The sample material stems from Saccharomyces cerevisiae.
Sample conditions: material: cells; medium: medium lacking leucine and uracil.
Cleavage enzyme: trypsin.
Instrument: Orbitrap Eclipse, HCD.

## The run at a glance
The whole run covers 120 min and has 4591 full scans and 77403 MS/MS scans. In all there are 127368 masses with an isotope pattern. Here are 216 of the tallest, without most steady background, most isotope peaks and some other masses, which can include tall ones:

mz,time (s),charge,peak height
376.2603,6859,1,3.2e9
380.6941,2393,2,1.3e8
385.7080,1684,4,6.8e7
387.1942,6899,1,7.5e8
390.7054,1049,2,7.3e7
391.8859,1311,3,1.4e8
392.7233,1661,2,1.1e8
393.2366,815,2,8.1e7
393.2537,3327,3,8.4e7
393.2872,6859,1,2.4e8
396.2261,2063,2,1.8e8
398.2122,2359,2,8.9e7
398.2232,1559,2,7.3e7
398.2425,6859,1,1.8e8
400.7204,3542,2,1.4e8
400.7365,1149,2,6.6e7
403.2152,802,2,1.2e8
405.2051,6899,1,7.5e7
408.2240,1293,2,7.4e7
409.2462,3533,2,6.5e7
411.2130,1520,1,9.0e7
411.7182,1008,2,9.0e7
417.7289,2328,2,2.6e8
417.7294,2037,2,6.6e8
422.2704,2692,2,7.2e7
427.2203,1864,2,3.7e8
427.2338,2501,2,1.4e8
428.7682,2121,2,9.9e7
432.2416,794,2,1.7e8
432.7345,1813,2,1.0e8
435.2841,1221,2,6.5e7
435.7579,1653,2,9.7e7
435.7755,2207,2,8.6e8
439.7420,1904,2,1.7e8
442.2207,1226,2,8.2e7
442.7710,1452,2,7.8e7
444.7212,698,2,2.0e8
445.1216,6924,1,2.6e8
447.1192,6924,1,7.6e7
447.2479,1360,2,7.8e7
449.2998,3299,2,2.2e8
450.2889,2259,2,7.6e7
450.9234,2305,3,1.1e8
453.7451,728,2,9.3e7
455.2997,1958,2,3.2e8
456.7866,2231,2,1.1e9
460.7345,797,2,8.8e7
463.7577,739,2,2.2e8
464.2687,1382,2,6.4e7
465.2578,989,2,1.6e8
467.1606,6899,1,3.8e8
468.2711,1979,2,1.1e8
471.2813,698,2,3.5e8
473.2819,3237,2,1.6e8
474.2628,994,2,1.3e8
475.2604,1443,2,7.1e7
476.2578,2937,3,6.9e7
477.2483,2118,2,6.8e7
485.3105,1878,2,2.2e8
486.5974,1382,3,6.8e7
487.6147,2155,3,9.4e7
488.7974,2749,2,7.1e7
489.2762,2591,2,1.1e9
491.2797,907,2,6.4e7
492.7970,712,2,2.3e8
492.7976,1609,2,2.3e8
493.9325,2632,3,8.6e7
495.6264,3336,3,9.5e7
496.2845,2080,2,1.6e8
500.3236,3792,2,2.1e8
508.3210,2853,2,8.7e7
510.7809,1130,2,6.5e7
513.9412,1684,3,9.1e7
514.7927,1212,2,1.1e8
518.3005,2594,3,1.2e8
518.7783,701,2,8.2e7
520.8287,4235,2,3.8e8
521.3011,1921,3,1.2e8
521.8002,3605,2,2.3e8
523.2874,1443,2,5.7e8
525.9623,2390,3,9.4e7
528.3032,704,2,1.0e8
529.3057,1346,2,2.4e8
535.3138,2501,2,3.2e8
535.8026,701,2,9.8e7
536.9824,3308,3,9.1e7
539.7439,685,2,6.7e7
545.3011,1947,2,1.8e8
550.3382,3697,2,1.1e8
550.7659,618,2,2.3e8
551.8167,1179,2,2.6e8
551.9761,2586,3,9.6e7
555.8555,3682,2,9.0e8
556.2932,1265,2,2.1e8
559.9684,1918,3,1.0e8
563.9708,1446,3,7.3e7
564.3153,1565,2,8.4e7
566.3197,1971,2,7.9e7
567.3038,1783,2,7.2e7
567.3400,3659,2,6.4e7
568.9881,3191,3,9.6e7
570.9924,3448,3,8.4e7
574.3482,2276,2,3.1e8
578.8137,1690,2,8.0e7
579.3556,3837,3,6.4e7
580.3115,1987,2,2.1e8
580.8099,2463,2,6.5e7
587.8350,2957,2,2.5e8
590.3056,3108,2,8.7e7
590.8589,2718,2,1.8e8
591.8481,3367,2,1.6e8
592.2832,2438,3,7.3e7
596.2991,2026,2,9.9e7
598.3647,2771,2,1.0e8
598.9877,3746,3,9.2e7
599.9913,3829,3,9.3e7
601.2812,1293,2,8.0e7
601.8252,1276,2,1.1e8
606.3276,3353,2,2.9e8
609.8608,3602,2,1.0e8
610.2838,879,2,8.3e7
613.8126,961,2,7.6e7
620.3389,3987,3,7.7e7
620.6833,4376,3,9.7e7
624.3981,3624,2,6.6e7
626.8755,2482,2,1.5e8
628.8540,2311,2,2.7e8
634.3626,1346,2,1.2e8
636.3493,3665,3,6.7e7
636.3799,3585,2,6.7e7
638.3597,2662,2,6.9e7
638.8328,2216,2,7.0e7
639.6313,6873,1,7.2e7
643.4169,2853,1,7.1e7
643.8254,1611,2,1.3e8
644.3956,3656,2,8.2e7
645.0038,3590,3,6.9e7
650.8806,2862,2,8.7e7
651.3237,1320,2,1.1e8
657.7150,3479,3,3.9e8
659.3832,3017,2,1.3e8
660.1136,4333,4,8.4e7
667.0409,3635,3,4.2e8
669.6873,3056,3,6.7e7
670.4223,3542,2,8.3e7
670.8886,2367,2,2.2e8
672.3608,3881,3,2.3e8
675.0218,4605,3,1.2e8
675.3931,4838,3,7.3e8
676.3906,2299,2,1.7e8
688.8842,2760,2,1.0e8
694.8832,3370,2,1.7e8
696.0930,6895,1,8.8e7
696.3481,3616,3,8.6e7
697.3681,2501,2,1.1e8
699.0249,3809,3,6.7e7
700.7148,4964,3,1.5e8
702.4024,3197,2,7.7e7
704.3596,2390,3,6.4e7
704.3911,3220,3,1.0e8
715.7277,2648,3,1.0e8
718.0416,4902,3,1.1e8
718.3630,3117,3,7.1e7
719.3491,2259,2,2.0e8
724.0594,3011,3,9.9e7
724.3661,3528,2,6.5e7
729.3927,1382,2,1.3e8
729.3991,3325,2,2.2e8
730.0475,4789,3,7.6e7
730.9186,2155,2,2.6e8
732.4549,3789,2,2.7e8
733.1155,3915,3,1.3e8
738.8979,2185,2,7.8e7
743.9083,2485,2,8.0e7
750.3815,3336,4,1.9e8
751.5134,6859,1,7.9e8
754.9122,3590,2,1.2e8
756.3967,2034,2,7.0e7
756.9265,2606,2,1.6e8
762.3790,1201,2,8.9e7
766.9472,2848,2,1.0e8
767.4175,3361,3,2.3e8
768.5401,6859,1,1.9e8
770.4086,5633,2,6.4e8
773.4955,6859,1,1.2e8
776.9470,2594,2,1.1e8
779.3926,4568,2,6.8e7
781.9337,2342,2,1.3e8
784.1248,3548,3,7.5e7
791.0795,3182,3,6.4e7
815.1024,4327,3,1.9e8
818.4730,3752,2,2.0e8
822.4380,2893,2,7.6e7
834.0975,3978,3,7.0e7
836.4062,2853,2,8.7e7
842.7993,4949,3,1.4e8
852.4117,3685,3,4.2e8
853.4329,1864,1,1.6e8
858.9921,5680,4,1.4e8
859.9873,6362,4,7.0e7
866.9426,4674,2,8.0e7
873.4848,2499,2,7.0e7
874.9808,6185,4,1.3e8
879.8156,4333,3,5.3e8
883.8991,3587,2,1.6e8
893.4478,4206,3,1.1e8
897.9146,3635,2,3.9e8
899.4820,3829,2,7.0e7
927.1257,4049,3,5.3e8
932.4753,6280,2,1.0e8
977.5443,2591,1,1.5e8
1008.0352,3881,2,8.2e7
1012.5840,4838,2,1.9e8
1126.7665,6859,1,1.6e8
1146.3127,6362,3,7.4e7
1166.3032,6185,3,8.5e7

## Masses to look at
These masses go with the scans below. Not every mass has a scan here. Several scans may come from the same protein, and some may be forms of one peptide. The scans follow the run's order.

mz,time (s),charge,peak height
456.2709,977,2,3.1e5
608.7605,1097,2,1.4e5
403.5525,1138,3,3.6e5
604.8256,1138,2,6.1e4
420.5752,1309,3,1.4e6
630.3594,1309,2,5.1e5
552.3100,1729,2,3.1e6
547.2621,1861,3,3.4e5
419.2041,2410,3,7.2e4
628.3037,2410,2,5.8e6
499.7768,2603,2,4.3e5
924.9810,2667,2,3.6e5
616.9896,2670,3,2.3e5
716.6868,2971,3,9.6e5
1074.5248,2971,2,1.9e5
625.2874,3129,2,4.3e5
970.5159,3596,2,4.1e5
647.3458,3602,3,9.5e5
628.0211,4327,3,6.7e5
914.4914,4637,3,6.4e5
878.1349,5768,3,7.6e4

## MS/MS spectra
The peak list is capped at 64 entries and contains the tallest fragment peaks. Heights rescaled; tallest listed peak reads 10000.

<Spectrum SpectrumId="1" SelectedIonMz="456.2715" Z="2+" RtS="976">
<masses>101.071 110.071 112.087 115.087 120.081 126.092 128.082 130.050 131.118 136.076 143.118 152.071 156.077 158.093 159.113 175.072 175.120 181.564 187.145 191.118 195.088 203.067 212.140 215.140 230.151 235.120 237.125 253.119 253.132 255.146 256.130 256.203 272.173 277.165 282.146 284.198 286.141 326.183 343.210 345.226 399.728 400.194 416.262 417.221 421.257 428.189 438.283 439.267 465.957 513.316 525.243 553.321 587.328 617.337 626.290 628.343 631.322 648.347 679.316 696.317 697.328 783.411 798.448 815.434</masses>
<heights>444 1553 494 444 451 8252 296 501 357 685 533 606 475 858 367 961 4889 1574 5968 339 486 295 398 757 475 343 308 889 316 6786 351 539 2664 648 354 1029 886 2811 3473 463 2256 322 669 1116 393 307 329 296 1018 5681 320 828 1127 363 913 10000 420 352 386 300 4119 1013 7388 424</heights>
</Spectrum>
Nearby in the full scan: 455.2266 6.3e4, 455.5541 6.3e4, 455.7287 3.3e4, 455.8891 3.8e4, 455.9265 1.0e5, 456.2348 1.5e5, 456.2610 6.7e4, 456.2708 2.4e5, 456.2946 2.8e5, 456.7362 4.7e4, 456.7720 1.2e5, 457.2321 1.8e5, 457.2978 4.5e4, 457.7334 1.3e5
Labelled peaks:
ion	m/z
y1 +R	175.120
y3 +PA	343.210
y4 +K[Acetyl]	513.316
y5 +D	628.343
y6 +K[Acetyl]	798.448
y6++	399.728
b2 +IK[Acetyl]	284.198
y1-NH3	158.093
y3-NH3	326.183
a2	256.203
internal K[Acetyl]D	286.141
immonium R-NH3	112.087
immonium K(ac)-NH3	126.092
immonium K(ac)	143.118
Assignment: IK[Acetyl]DK[Acetyl]PAR
Confidence: very likely, 85%
Protein: Sporulation protein RMD1 (RMD1, Q03441)

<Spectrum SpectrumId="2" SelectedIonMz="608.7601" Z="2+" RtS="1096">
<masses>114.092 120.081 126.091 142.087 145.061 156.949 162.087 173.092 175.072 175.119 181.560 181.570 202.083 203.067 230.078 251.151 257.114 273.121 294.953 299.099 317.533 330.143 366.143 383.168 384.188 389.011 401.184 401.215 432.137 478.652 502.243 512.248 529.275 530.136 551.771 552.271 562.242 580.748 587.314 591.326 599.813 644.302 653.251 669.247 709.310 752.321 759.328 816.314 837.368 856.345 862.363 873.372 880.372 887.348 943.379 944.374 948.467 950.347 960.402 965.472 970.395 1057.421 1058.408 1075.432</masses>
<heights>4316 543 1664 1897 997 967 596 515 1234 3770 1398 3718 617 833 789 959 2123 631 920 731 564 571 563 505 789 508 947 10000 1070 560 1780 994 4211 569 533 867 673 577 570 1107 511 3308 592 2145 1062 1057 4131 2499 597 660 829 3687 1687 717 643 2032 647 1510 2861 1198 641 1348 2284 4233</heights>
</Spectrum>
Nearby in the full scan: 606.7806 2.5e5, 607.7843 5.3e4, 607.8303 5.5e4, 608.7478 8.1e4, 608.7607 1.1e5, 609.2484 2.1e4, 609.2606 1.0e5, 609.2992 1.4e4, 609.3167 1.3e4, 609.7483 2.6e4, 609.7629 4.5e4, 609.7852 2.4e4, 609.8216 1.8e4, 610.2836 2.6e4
Labelled peaks:
ion	m/z
y1 +R	175.119
y3 +PE	401.215
y4 +Q	529.275
y5 +D	644.302
y6 +D	759.328
y7 +N	873.372
y8 +S	960.402
y9 +D	1075.432
b1 +[Acetyl]-V	142.087
b2 +D	257.114
y3-NH3	384.188
y4-NH3	512.248
y7-NH3	856.345
y8-NH3	943.379
y9-H2O	1057.421
y9-NH3	1058.408
a1	114.092
internal DS-CO	175.072
internal SN	202.083
internal DS	203.067
internal ND	230.078
internal DSND	432.137
Assignment: [Acetyl]-VDSNDDQPER
Confidence: near certain, 99%
Protein: Sporulation protein RMD1 (RMD1, Q03441)

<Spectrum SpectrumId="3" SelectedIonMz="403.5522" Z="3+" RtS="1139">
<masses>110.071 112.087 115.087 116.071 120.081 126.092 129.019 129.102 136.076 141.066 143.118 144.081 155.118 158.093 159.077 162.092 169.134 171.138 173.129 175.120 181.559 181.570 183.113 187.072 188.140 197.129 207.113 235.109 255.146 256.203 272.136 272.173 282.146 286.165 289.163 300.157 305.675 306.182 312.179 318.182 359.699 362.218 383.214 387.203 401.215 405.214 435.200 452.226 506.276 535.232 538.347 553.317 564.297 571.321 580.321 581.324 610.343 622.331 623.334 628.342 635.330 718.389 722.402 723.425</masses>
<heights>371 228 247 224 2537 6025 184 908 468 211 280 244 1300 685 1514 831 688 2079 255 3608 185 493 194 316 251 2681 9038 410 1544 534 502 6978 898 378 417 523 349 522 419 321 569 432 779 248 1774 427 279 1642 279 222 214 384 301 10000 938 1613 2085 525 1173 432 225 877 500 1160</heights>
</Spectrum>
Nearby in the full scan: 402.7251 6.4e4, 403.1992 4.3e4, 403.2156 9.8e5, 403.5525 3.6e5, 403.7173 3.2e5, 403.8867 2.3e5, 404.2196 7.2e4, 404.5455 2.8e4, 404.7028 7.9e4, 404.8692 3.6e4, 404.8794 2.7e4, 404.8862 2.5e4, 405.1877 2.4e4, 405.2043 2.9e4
Labelled peaks:
ion	m/z
y1 +R	175.120
y2 +H	312.179
y3 +A	383.214
y4 +K[Acetyl]	553.317
y5 +G	610.343
y5++	305.675
y6 +L	723.425
y6++	362.218
b2 +DA	187.072
b5++ +EK[Acetyl]L	300.157
y1-NH3	158.093
a2	159.077
immonium H	110.071
immonium R-NH3	112.087
immonium K(ac)-NH3	126.092
immonium K(ac)	143.118
Assignment: DAEK[Acetyl]LGK[Acetyl]AHR
Confidence: very likely, 85%
Protein: Sporulation protein RMD1 (RMD1, Q03441)

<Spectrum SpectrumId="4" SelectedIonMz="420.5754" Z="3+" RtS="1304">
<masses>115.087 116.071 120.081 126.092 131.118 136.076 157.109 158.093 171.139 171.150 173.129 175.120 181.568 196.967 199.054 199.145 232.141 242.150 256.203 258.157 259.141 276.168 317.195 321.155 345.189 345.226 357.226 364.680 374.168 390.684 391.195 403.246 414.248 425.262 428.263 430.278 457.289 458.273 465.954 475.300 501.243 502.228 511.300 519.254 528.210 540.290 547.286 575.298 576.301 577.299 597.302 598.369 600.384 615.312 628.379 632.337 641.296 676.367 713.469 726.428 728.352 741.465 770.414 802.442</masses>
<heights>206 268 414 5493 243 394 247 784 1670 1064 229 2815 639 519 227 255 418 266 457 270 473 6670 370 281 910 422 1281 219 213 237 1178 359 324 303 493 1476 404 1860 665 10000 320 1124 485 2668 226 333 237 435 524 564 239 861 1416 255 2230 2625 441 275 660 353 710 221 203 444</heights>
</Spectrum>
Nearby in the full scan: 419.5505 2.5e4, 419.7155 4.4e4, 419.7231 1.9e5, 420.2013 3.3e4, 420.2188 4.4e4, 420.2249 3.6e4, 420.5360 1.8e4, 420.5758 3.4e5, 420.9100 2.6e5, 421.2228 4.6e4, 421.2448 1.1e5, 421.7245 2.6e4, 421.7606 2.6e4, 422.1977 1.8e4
Labelled peaks:
ion	m/z
y1 +R	175.120
y2 +T	276.168
y3 +D	391.195
y4 +Q	519.254
y5 +L	632.337
y6 +K[Acetyl]	802.442
b3 +RST	345.189
b4 +L	458.273
b5 +K[Acetyl]	628.379
b6 +L	741.465
y1-H2O	157.109
y1-NH3	158.093
y2-H2O	258.157
y2-NH3	259.141
y3-NH3	374.168
y4-H2O	501.243
y4-NH3	502.228
y5-NH3	615.312
a3	317.195
a4	430.278
a5	600.384
a6	713.469
internal LQ	242.150
immonium K(ac)-NH3	126.092
Assignment: RSTLK[Acetyl]LQDTR
Confidence: near certain, 99%
Protein: Proteasome subunit alpha type-4 (PRE6, P40303)

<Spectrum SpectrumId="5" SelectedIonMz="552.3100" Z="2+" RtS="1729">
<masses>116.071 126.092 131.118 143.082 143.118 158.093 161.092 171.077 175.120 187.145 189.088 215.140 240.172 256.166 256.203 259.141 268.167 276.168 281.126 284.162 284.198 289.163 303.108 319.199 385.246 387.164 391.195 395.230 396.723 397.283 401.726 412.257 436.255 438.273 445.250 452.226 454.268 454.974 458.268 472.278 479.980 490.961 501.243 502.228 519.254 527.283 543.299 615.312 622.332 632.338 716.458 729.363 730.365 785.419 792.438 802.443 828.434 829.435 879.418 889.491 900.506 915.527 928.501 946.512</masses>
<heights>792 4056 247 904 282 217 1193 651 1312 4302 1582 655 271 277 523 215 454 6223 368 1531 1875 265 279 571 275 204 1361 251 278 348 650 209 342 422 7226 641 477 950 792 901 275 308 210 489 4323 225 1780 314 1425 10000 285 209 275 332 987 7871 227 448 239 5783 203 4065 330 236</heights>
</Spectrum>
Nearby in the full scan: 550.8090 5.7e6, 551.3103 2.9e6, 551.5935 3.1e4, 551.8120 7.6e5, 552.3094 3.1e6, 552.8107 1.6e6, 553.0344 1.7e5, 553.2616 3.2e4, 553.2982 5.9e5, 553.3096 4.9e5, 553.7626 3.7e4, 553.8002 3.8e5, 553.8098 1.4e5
Against scan 4, this peptide measures about 156.10 Da lighter. Recurring here: that scan's y1, y2, y3, y4, y5 and y6. Shifted by that mass: scan 4's b3 to 189.088 (b2 here), b5 to 472.278 (b4 here).
Labelled peaks:
ion	m/z
y1 +R	175.120
y2 +T	276.168
y3 +D	391.195
y4 +Q	519.254
y5 +L	632.338
y6 +K[Acetyl]	802.443
y6++	401.726
y7 +L	915.527
y7++	458.268
b2 +ST	189.088
b4 +LK[Acetyl]	472.278
y1-NH3	158.093
y2-NH3	259.141
y4-H2O	501.243
y4-NH3	502.228
y5-NH3	615.312
y6-NH3	785.419
b2-H2O	171.077
b3-H2O	284.162
b4-H2O	454.268
a2	161.092
p-H2O++	543.299
internal TL-CO	187.145
internal TL	215.140
internal LK[Acetyl]-CO	256.203
internal LK[Acetyl]	284.198
internal TLK[Acetyl]	385.246
internal LK[Acetyl]L	397.283
internal K[Acetyl]LQ	412.257
internal K[Acetyl]LQD	527.283
immonium K(ac)-NH3	126.092
immonium K(ac)	143.118
Assignment: STLK[Acetyl]LQDTR
Confidence: near certain, 99%
Protein: Proteasome subunit alpha type-4 (PRE6, P40303)

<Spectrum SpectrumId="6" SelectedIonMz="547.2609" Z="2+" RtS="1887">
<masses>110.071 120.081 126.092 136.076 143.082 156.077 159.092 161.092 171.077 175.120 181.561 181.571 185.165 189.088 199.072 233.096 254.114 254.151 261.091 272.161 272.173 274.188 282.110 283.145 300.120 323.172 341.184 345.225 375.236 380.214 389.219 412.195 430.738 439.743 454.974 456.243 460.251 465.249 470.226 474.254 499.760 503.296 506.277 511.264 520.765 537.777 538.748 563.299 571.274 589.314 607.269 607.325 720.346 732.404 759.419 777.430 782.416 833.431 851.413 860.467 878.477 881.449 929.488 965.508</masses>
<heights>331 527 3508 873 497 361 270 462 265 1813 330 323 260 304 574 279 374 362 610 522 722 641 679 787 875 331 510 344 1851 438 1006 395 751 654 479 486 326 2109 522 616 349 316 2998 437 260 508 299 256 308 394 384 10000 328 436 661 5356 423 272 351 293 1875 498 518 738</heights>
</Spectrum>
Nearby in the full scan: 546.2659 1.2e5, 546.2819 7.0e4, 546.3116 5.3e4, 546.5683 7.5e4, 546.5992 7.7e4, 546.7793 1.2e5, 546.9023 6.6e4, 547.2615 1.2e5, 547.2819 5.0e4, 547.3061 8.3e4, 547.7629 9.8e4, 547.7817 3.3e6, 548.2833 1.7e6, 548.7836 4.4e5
Labelled peaks: nothing assigned
Assignment: no reliable match

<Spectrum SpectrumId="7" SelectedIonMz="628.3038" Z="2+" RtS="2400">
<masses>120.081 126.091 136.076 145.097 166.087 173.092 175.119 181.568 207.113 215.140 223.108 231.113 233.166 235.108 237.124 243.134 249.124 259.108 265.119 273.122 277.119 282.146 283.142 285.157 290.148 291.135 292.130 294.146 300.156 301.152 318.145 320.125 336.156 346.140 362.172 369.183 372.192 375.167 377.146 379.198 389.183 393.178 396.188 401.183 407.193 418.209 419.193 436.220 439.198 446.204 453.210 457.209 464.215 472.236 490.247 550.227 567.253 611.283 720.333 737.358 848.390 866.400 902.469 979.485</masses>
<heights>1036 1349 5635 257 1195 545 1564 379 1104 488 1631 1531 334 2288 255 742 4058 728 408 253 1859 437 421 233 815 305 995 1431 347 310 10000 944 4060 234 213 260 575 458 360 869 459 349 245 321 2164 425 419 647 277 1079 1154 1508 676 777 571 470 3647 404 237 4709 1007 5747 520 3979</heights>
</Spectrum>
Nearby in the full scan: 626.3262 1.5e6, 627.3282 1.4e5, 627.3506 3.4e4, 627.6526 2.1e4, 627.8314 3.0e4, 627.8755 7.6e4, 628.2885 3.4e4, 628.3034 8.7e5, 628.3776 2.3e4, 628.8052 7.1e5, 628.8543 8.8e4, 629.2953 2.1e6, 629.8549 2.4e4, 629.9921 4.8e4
Labelled peaks:
ion	m/z
y1 +R	175.119
y2 +D	290.148
y3 +Y	453.210
y4 +N	567.253
y5 +K[Acetyl]	737.358
y5++	369.183
y6 +E	866.400
y7 +L	979.485
y7++	490.247
b2 +EF	277.119
y2-NH3	273.122
y4-NH3	550.227
y5-NH3	720.333
y6-H2O	848.390
b2-H2O	259.108
b3-H2O	372.192
a2	249.124
internal LE-CO	215.140
internal LE	243.134
internal EK[Acetyl]-H2O	282.146
internal K[Acetyl]N	285.157
internal EK[Acetyl]	300.156
immonium F	120.081
immonium K(ac)-NH3	126.091
immonium Y	136.076
Assignment: EFLEK[Acetyl]NYDR
Confidence: near certain, 99%
Protein: Proteasome subunit alpha type-4 (PRE6, P40303)

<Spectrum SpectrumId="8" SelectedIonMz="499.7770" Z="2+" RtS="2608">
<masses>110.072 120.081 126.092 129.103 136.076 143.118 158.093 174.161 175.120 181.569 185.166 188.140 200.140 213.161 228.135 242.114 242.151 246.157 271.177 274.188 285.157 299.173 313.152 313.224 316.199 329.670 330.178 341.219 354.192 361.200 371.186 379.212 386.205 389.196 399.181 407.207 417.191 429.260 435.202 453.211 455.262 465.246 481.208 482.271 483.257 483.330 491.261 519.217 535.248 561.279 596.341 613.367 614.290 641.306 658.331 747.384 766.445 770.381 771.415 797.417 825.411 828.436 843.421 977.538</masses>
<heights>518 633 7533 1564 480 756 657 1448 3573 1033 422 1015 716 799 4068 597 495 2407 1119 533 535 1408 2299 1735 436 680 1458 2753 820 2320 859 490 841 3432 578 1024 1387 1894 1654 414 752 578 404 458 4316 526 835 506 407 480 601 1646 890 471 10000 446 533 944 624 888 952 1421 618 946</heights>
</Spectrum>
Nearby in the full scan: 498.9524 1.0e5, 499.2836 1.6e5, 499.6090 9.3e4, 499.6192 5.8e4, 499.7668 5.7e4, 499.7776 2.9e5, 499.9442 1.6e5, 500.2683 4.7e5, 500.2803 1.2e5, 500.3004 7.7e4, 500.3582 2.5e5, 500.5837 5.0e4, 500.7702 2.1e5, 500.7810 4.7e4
Labelled peaks:
ion	m/z
y1 +R	175.120
y2 +W	361.200
y4 +AE	561.279
y5 +P	658.331
y5++	329.670
y6 +I	771.415
y7 +G	828.436
b2 +K[Acetyl]G	228.135
b3 +I	341.219
y1-NH3	158.093
y5-NH3	641.306
b5-H2O++	246.157
a1	143.118
a2	200.140
a3	313.224
p-NH3++	491.261
immonium K(ac)-NH3	126.092
Assignment: K[Acetyl]GIPAEWR
Confidence: near certain, 99%
Protein: GTPase-activating protein GYP3 (MSB3, P48566) (or a close relative)

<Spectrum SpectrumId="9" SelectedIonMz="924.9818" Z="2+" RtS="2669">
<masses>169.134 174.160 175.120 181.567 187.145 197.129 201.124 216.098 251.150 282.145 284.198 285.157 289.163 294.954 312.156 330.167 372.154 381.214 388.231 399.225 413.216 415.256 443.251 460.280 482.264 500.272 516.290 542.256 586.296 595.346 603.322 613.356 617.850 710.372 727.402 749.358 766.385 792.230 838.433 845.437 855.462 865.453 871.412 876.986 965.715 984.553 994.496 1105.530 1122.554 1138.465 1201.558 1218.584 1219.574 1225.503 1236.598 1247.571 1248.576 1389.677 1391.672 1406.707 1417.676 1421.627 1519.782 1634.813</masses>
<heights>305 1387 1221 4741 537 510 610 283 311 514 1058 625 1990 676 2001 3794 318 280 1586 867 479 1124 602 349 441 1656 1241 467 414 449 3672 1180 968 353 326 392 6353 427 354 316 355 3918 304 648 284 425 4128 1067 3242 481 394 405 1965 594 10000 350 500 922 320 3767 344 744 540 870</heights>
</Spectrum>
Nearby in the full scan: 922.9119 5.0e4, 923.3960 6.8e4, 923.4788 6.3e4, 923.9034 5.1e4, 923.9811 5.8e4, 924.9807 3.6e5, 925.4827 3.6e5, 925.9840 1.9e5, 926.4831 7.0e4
Labelled peaks:
ion	m/z
y1 +R	175.120
y2 +N	289.163
y3 +V	388.231
y4 +Q	516.290
y5 +S	603.322
y6 +Y	766.385
y7 +V	865.453
y8 +E	994.496
y9 +Q	1122.554
y10 +N	1236.598
y11 +K[Acetyl]	1406.707
y12 +L	1519.782
y13 +D	1634.813
b3 +LTD	330.167
b4 +L	443.251
b5 +K[Acetyl]	613.356
b6 +N	727.402
b7 +Q	855.462
y5-NH3	586.296
y6-NH3	749.358
y9-NH3	1105.530
y10-H2O	1218.584
y10-NH3	1219.574
y11-NH3	1389.677
b2-H2O	197.129
b3-H2O	312.156
b5-H2O	595.346
b6-NH3	710.372
b7-NH3	838.433
a2	187.145
a4	415.256
internal SQ	216.098
internal LK[Acetyl]	284.198
internal K[Acetyl]N	285.157
internal NQE	372.154
internal DLK[Acetyl]	399.225
internal K[Acetyl]NQ	413.216
internal TDLK[Acetyl]	500.272
internal K[Acetyl]NQE	542.256
Assignment: LTDLK[Acetyl]NQEVYSQVNR
Confidence: near certain, 99%
Protein: Sporulation protein RMD1 (RMD1, Q03441)

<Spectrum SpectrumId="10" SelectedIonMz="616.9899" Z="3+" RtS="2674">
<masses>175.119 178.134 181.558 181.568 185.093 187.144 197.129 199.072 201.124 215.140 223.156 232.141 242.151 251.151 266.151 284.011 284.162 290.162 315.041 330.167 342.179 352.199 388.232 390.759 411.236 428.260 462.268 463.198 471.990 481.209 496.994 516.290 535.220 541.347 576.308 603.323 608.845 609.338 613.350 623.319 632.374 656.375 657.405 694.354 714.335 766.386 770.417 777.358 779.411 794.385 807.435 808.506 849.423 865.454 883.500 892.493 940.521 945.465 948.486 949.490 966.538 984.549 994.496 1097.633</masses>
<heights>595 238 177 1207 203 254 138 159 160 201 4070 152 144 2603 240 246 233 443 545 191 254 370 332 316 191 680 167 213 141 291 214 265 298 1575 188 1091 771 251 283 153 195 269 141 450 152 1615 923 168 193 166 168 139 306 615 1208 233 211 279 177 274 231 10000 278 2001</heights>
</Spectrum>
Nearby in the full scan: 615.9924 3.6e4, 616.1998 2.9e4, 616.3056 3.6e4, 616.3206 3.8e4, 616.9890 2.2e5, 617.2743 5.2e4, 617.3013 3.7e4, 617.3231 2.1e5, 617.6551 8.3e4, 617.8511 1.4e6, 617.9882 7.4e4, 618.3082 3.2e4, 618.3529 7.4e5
The same neutral mass as scan 9, in a different charge state and at about the same time. Shared peaks include that scan's b3, y1, y3, y4, y5, y6, y7 and y8.
Labelled peaks:
ion	m/z
y1 +R	175.119
y3 +VN	388.232
y4 +Q	516.290
y5 +S	603.323
y6 +Y	766.386
y7 +V	865.454
y8 +E	994.496
b2 +LT	215.140
b3 +D	330.167
b2-H2O	197.129
a2	187.144
Assignment: LTDLK[Acetyl]NQEVYSQVNR
Confidence: very likely, 90%
Protein: Sporulation protein RMD1 (RMD1, Q03441)

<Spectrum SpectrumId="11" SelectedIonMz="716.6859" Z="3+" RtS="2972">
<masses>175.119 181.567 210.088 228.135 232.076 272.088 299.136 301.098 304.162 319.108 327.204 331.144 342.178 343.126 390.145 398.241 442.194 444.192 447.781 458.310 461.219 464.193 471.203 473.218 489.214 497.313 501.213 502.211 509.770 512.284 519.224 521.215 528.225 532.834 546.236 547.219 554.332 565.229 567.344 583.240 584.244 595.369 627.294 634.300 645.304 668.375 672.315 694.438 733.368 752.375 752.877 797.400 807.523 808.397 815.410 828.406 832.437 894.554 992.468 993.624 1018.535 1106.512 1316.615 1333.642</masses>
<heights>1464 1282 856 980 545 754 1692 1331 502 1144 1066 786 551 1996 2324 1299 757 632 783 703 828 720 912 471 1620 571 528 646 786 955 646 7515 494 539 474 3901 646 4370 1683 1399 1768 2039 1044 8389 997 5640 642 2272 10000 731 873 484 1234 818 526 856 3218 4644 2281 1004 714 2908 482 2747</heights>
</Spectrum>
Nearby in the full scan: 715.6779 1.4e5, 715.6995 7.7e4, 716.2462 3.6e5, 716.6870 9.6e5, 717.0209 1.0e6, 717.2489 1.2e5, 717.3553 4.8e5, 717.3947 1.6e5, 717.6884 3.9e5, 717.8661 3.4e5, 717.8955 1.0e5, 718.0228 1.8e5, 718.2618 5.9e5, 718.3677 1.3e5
Labelled peaks:
ion	m/z
y1 +R	175.119
y2 +E	304.162
y3 +C[Carbamidomethyl]	464.193
y4 +G	521.215
y5 +L	634.300
y6 +V	733.368
y7 +V	832.437
y8 +C[Carbamidomethyl]	992.468
y9 +N	1106.512
y11 +GK[Acetyl]	1333.642
y12++ +K[Acetyl]	752.375
b3 +GTC[Carbamidomethyl]	319.108
b4 +A	390.145
b5 +V	489.214
b6 +G	546.236
b7 +V	645.304
b8 +K[Acetyl]	815.410
b12	1316.615
b3-H2O	301.098
b5-H2O	471.203
b6-H2O	528.225
b7-H2O	627.294
b8-H2O	797.400
a5	461.219
internal K[Acetyl]G	228.135
internal C[Carbamidomethyl]A	232.076
internal GVK[Acetyl]	327.204
internal C[Carbamidomethyl]AV	331.144
internal GK[Acetyl]N	342.178
internal K[Acetyl]GK[Acetyl]	398.241
internal NC[Carbamidomethyl]VV	473.218
internal VK[Acetyl]GK[Acetyl]	497.313
internal GK[Acetyl]NC[Carbamidomethyl]	502.211
internal K[Acetyl]GK[Acetyl]N	512.284
y12++ isotope	752.877
Assignment: GTC[Carbamidomethyl]AVGVK[Acetyl]GK[Acetyl]NC[Carbamidomethyl]VVLGC[Carbamidomethyl]ER
Confidence: very likely, 90%
Protein: Proteasome subunit alpha type-4 (PRE6, P40303)

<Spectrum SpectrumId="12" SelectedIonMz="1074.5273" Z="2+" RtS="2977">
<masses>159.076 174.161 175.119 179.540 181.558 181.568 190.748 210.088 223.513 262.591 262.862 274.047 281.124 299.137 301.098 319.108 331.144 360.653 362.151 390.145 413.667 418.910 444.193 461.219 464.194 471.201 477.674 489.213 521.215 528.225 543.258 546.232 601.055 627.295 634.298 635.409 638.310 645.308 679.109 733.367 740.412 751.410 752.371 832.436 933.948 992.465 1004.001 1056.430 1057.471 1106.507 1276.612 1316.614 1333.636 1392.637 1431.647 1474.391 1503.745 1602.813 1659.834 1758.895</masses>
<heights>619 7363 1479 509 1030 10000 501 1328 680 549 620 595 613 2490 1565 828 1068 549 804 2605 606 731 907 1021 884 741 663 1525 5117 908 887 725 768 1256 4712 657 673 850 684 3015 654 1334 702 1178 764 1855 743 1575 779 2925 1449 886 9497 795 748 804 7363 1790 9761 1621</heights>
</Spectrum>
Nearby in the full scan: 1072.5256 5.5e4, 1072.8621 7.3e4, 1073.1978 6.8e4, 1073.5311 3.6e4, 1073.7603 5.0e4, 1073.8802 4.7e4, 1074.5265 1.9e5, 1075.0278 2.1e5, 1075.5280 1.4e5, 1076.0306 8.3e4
Same neutral mass as scan 11, in a different charge state and at about the same time. Recurring here: scan 11's y4, y5, y6, y7, y8, y9, y11 and y12++.
Labelled peaks:
ion	m/z
y1 +R	175.119
y3 +C[Carbamidomethyl]E	464.194
y4 +G	521.215
y5 +L	634.298
y6 +V	733.367
y7 +V	832.436
y8 +C[Carbamidomethyl]	992.465
y9 +N	1106.507
y10 +K[Acetyl]	1276.612
y11 +G	1333.636
y12 +K[Acetyl]	1503.745
y12++	752.371
y13 +V	1602.813
y14 +G	1659.834
y15 +V	1758.895
b2 +GT	159.076
b3 +C[Carbamidomethyl]	319.108
b4 +A	390.145
b5 +V	489.213
b6 +G	546.232
b7 +V	645.308
b12	1316.614
b3-H2O	301.098
b5-H2O	471.201
b6-H2O	528.225
b7-H2O	627.295
a4	362.151
a5	461.219
internal C[Carbamidomethyl]AV	331.144
Assignment: GTC[Carbamidomethyl]AVGVK[Acetyl]GK[Acetyl]NC[Carbamidomethyl]VVLGC[Carbamidomethyl]ER
Confidence: very likely, 90%
Protein: Proteasome subunit alpha type-4 (PRE6, P40303)

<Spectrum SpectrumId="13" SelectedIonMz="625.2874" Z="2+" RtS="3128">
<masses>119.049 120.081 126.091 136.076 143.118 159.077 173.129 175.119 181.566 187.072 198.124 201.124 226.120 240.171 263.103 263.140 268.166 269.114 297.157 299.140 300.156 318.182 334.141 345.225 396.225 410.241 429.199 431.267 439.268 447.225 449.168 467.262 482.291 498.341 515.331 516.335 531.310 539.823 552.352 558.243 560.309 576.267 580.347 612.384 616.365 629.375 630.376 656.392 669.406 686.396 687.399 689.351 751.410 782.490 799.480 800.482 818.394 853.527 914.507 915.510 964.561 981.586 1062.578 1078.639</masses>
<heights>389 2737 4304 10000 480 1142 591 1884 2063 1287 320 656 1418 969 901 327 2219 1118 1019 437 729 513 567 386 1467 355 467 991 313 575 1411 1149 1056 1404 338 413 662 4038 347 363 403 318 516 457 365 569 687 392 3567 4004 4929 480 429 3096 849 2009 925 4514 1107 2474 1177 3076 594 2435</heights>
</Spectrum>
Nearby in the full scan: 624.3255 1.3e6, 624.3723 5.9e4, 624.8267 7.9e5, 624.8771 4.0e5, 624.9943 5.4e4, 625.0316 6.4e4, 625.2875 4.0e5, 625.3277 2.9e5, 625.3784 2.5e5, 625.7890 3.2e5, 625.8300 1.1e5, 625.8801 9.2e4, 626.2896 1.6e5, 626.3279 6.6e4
Labelled peaks:
ion	m/z
y2 +YS	269.114
b3 +LFK[Acetyl]	431.267
b4 +E	560.309
b5 +E	689.351
b6 +E	818.394
immonium F	120.081
immonium K(ac)-NH3	126.091
immonium Y	136.076
immonium K(ac)	143.118
Assignment: LFK[Acetyl]EEEYYS
Confidence: very likely, 95%
Protein: tRNA threonylcarbamoyladenosine dehydratase 1 (TCD1, P38756)

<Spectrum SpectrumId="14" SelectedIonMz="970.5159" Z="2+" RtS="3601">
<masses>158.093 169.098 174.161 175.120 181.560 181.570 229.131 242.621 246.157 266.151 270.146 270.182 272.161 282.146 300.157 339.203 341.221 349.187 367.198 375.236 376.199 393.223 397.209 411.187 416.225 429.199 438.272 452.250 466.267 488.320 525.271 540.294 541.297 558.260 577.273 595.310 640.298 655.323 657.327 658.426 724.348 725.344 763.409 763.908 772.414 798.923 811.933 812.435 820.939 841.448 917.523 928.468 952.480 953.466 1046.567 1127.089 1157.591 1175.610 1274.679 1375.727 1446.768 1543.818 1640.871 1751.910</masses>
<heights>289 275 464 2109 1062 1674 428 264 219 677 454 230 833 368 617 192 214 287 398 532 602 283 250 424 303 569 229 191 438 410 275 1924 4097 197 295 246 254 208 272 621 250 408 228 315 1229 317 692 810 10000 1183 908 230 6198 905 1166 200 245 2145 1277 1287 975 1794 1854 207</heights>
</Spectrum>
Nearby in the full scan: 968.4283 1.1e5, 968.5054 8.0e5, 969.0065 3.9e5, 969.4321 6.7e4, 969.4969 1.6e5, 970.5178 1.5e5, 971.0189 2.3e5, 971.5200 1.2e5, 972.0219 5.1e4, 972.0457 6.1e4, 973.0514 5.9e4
Labelled peaks:
ion	m/z
y1 +R	175.120
y3 +TV	375.236
y4 +L	488.320
y5 +K[Acetyl]	658.426
y7 +C[Carbamidomethyl]V	917.523
y8 +E	1046.567
y9 +E	1175.610
y10 +V	1274.679
y11 +T	1375.727
y12 +A	1446.768
y13 +P	1543.818
y13++	772.414
y14 +P	1640.871
y14++	820.939
b2 +K[Acetyl]E	300.157
b3 +P	397.209
y1-NH3	158.093
y9-H2O	1157.591
y13-H2O++	763.409
y14-H2O++	811.933
y15-H2O	1751.910
b2-H2O	282.146
a2	272.161
internal PA	169.098
internal PPA	266.151
internal PAT	270.146
internal VK[Acetyl]	270.182
internal PPAT	367.198
internal PPATV	466.267
internal PPATVE	595.310
y13-H2O++ isotope	763.908
y14-H2O++ isotope	812.435
Assignment: K[Acetyl]EPPATVEEC[Carbamidomethyl]VK[Acetyl]LTVR
Confidence: very likely, 90%
Protein: Proteasome subunit alpha type-4 (PRE6, P40303)

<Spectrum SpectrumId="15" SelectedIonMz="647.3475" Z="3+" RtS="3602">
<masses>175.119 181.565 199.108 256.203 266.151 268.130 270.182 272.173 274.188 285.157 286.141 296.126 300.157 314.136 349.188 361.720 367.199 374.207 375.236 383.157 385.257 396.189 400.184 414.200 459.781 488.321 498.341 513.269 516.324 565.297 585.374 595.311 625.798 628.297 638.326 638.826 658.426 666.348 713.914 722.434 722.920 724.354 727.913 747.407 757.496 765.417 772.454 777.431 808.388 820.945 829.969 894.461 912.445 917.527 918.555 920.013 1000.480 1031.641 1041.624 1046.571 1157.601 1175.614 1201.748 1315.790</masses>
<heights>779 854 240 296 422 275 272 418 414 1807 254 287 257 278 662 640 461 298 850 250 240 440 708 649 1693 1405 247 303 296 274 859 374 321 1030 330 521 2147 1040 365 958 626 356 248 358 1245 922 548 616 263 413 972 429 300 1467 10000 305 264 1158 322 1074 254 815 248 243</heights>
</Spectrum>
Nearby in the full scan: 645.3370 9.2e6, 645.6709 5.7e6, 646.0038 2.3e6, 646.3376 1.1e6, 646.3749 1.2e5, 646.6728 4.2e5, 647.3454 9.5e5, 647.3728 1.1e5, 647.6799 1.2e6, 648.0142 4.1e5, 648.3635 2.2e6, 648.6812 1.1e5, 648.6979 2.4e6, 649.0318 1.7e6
The same neutral mass as scan 14, in a different charge state and at about the same time. Shared peaks include that scan's y1, y3, y4, y5, y7, y8, y9 and y14++.
Labelled peaks:
ion	m/z
y1 +R	175.119
y2 +V	274.188
y3 +T	375.236
y4 +L	488.321
y5 +K[Acetyl]	658.426
y6 +V	757.496
y7 +C[Carbamidomethyl]	917.527
y8 +E	1046.571
y9 +E	1175.614
y14++	820.945
b2 +K[Acetyl]E	300.157
b3++ +P	199.108
b5 +PA	565.297
b6 +T	666.348
b7 +V	765.417
b8 +E	894.461
y9-H2O	1157.601
b7-H2O	747.407
b7-H2O++	374.207
internal PPA	266.151
internal PPAT	367.199
internal PPATVE	595.311
Assignment: K[Acetyl]EPPATVEEC[Carbamidomethyl]VK[Acetyl]LTVR
Confidence: very likely, 90%
Protein: Proteasome subunit alpha type-4 (PRE6, P40303)

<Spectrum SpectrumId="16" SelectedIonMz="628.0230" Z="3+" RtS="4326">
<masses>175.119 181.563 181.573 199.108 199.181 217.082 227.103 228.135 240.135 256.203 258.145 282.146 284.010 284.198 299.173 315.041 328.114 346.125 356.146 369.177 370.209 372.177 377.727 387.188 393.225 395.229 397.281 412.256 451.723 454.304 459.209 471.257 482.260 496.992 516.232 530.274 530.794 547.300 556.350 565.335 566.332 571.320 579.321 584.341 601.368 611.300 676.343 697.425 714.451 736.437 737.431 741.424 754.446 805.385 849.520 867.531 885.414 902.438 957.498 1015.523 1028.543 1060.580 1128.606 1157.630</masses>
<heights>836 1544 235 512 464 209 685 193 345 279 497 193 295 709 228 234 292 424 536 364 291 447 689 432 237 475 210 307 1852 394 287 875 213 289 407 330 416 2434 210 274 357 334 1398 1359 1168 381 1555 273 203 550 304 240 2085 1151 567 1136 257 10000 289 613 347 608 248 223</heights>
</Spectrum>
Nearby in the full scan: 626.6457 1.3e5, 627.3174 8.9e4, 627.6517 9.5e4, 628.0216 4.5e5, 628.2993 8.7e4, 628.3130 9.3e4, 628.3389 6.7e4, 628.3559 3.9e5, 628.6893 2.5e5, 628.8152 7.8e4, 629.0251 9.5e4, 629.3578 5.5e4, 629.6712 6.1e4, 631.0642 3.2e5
Labelled peaks:
ion	m/z
y1 +R	175.119
y4 +PFQ	547.300
y5 +E	676.343
y6 +E	805.385
y7 +P	902.438
y7++	451.723
y8 +L	1015.523
y9 +L	1128.606
b4	471.257
b5 +L	584.341
b6 +K[Acetyl]	754.446
b6++	377.727
b7 +L	867.531
y4-NH3	530.274
y7-NH3	885.414
b5-H2O	566.332
b6-H2O	736.437
b7-H2O	849.520
a5	556.350
internal PE-CO	199.108
internal PE	227.103
internal K[Acetyl]L-CO	256.203
internal K[Acetyl]L	284.198
internal QK[Acetyl]	299.173
internal PEE	356.146
internal AQK[Acetyl]	370.209
internal LK[Acetyl]L	397.281
internal QK[Acetyl]L	412.256
internal K[Acetyl]LK[Acetyl]	454.304
Assignment: TAQK[Acetyl]LK[Acetyl]LLPEEPFQR
Confidence: very likely, 85%
Protein: Sporulation protein RMD1 (RMD1, Q03441)

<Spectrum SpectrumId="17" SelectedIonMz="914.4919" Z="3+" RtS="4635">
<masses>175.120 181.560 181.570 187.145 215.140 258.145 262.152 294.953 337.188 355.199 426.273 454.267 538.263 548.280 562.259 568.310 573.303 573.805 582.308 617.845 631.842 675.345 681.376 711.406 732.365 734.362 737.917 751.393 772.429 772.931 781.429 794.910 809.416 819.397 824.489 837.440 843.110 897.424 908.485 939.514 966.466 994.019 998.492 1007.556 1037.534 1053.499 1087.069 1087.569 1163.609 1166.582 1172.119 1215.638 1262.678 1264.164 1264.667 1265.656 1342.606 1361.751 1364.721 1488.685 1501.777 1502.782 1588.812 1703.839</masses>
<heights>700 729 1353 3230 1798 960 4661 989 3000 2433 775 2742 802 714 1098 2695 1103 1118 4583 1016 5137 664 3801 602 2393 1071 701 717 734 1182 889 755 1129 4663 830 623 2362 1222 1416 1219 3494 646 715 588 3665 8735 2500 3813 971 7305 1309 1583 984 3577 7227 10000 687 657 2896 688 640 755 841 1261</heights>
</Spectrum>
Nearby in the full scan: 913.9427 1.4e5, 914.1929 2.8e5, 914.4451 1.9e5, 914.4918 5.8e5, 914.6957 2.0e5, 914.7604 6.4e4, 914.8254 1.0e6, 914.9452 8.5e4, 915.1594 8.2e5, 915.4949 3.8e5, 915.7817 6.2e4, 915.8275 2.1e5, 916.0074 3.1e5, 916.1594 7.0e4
Labelled peaks:
ion	m/z
y1 +R	175.120
y2 +S	262.152
y5 +NAD	562.259
y6 +L	675.345
y7 +G	732.365
y8 +S	819.397
y9 +F	966.466
y10 +S	1053.499
y11 +L	1166.582
y12 +V	1265.656
y13 +V	1364.721
y14 +H	1501.777
y14++	751.393
y15 +S	1588.812
y15++	794.910
y16 +D	1703.839
y18++ +K[Acetyl]I	994.019
y19++ +S	1037.534
y20++ +V	1087.069
y21++ +K[Acetyl]	1172.119
y22++ +S	1215.638
y23++ +P	1264.164
y23+++	843.110
b2 +IT	215.140
y21-NH3++	1163.609
b8-H2O++	454.267
a2	187.145
p-H2O+++	908.485
internal SK[Acetyl]	258.145
internal PSK[Acetyl]-H2O	337.188
internal PSK[Acetyl]	355.199
internal PSK[Acetyl]VSK[Acetyl]	711.406
y20++ isotope	1087.569
y23++ isotope	1264.667
y14 isotope	1502.782
Assignment: ITPSK[Acetyl]VSK[Acetyl]IDSHVVLSFSGLNADSR
Confidence: very likely, 90%
Protein: Proteasome subunit alpha type-4 (PRE6, P40303)

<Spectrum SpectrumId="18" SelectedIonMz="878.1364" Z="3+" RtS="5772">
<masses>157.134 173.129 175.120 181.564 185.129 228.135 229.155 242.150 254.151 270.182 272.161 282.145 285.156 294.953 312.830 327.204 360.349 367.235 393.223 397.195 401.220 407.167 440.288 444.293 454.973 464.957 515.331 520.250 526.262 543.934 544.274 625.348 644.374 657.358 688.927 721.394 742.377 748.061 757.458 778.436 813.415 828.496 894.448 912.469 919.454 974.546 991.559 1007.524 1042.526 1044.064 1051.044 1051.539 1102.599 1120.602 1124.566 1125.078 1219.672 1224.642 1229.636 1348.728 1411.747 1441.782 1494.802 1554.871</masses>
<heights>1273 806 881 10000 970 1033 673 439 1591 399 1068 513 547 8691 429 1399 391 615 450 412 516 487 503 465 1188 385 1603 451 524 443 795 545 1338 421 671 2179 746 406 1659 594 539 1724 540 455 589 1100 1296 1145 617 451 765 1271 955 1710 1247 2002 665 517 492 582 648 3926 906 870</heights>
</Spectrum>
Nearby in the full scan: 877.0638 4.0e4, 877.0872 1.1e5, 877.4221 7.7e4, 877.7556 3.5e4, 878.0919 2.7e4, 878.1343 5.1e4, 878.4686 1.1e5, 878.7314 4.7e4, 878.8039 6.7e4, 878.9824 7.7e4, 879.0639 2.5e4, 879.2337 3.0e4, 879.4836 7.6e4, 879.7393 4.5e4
Labelled peaks:
ion	m/z
y1 +R	175.120
y3 +VK[Acetyl]	444.293
y4 +A	515.331
y5 +E	644.374
y6 +L	757.458
y7 +A	828.496
y8 +Y	991.559
y9 +E	1120.602
y10 +V	1219.672
y12 +FQ	1494.802
y17++	1007.524
y18++ +S	1051.044
y19++ +F	1124.566
y21++ +SI	1224.642
b2 +AL	185.129
b3 +S	272.161
b22++	1229.636
y9-H2O	1102.599
y18-NH3++	1042.526
b3-H2O	254.151
b4-H2O	367.235
b8-H2O	813.415
a2	157.134
internal PDGH	407.167
internal PDGHI	520.250
y18++ isotope	1051.539
Assignment: ALSIFSPDGHIFQVEYALEAVK[Acetyl]R
Confidence: near certain, 99%
Protein: Proteasome subunit alpha type-4 (PRE6, P40303)

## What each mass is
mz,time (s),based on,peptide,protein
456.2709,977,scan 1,IK[Acetyl]DK[Acetyl]PAR,RMD1
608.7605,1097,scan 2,[Acetyl]-VDSNDDQPER,RMD1
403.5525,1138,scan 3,DAEK[Acetyl]LGK[Acetyl]AHR,RMD1
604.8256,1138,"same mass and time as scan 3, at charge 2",DAEK[Acetyl]LGK[Acetyl]AHR,RMD1
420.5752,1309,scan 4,RSTLK[Acetyl]LQDTR,PRE6
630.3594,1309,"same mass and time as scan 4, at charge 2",RSTLK[Acetyl]LQDTR,PRE6
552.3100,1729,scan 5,STLK[Acetyl]LQDTR,PRE6
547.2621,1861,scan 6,unknown,-
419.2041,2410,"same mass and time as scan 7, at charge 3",EFLEK[Acetyl]NYDR,PRE6
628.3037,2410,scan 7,EFLEK[Acetyl]NYDR,PRE6
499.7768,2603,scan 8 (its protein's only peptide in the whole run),K[Acetyl]GIPAEWR,MSB3 (or a close relative) (rests on one peptide)
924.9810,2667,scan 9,LTDLK[Acetyl]NQEVYSQVNR,RMD1
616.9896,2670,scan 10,LTDLK[Acetyl]NQEVYSQVNR,RMD1
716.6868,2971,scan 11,GTC[Carbamidomethyl]AVGVK[Acetyl]GK[Acetyl]NC[Carbamidomethyl]VVLGC[Carbamidomethyl]ER,PRE6
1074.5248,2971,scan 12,GTC[Carbamidomethyl]AVGVK[Acetyl]GK[Acetyl]NC[Carbamidomethyl]VVLGC[Carbamidomethyl]ER,PRE6
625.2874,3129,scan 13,LFK[Acetyl]EEEYYS,TCD1
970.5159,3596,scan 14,K[Acetyl]EPPATVEEC[Carbamidomethyl]VK[Acetyl]LTVR,PRE6
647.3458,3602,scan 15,K[Acetyl]EPPATVEEC[Carbamidomethyl]VK[Acetyl]LTVR,PRE6
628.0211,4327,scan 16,TAQK[Acetyl]LK[Acetyl]LLPEEPFQR,RMD1
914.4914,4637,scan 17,ITPSK[Acetyl]VSK[Acetyl]IDSHVVLSFSGLNADSR,PRE6
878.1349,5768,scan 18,ALSIFSPDGHIFQVEYALEAVK[Acetyl]R,PRE6

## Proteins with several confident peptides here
- Scans 1, 2, 3, 9, 10 and 16: 5 peptides of Sporulation protein RMD1 (RMD1, Q03441). These scans cover residues 2-11, 73-87, 92-113 and 115-124 of its 430 residues.
- Scans 4, 5, 7, 11, 12, 14, 15, 17 and 18: 7 peptides of Proteasome subunit alpha type-4 (PRE6, P40303). These scans cover residues 7-83 and 173-197 of its 254 residues.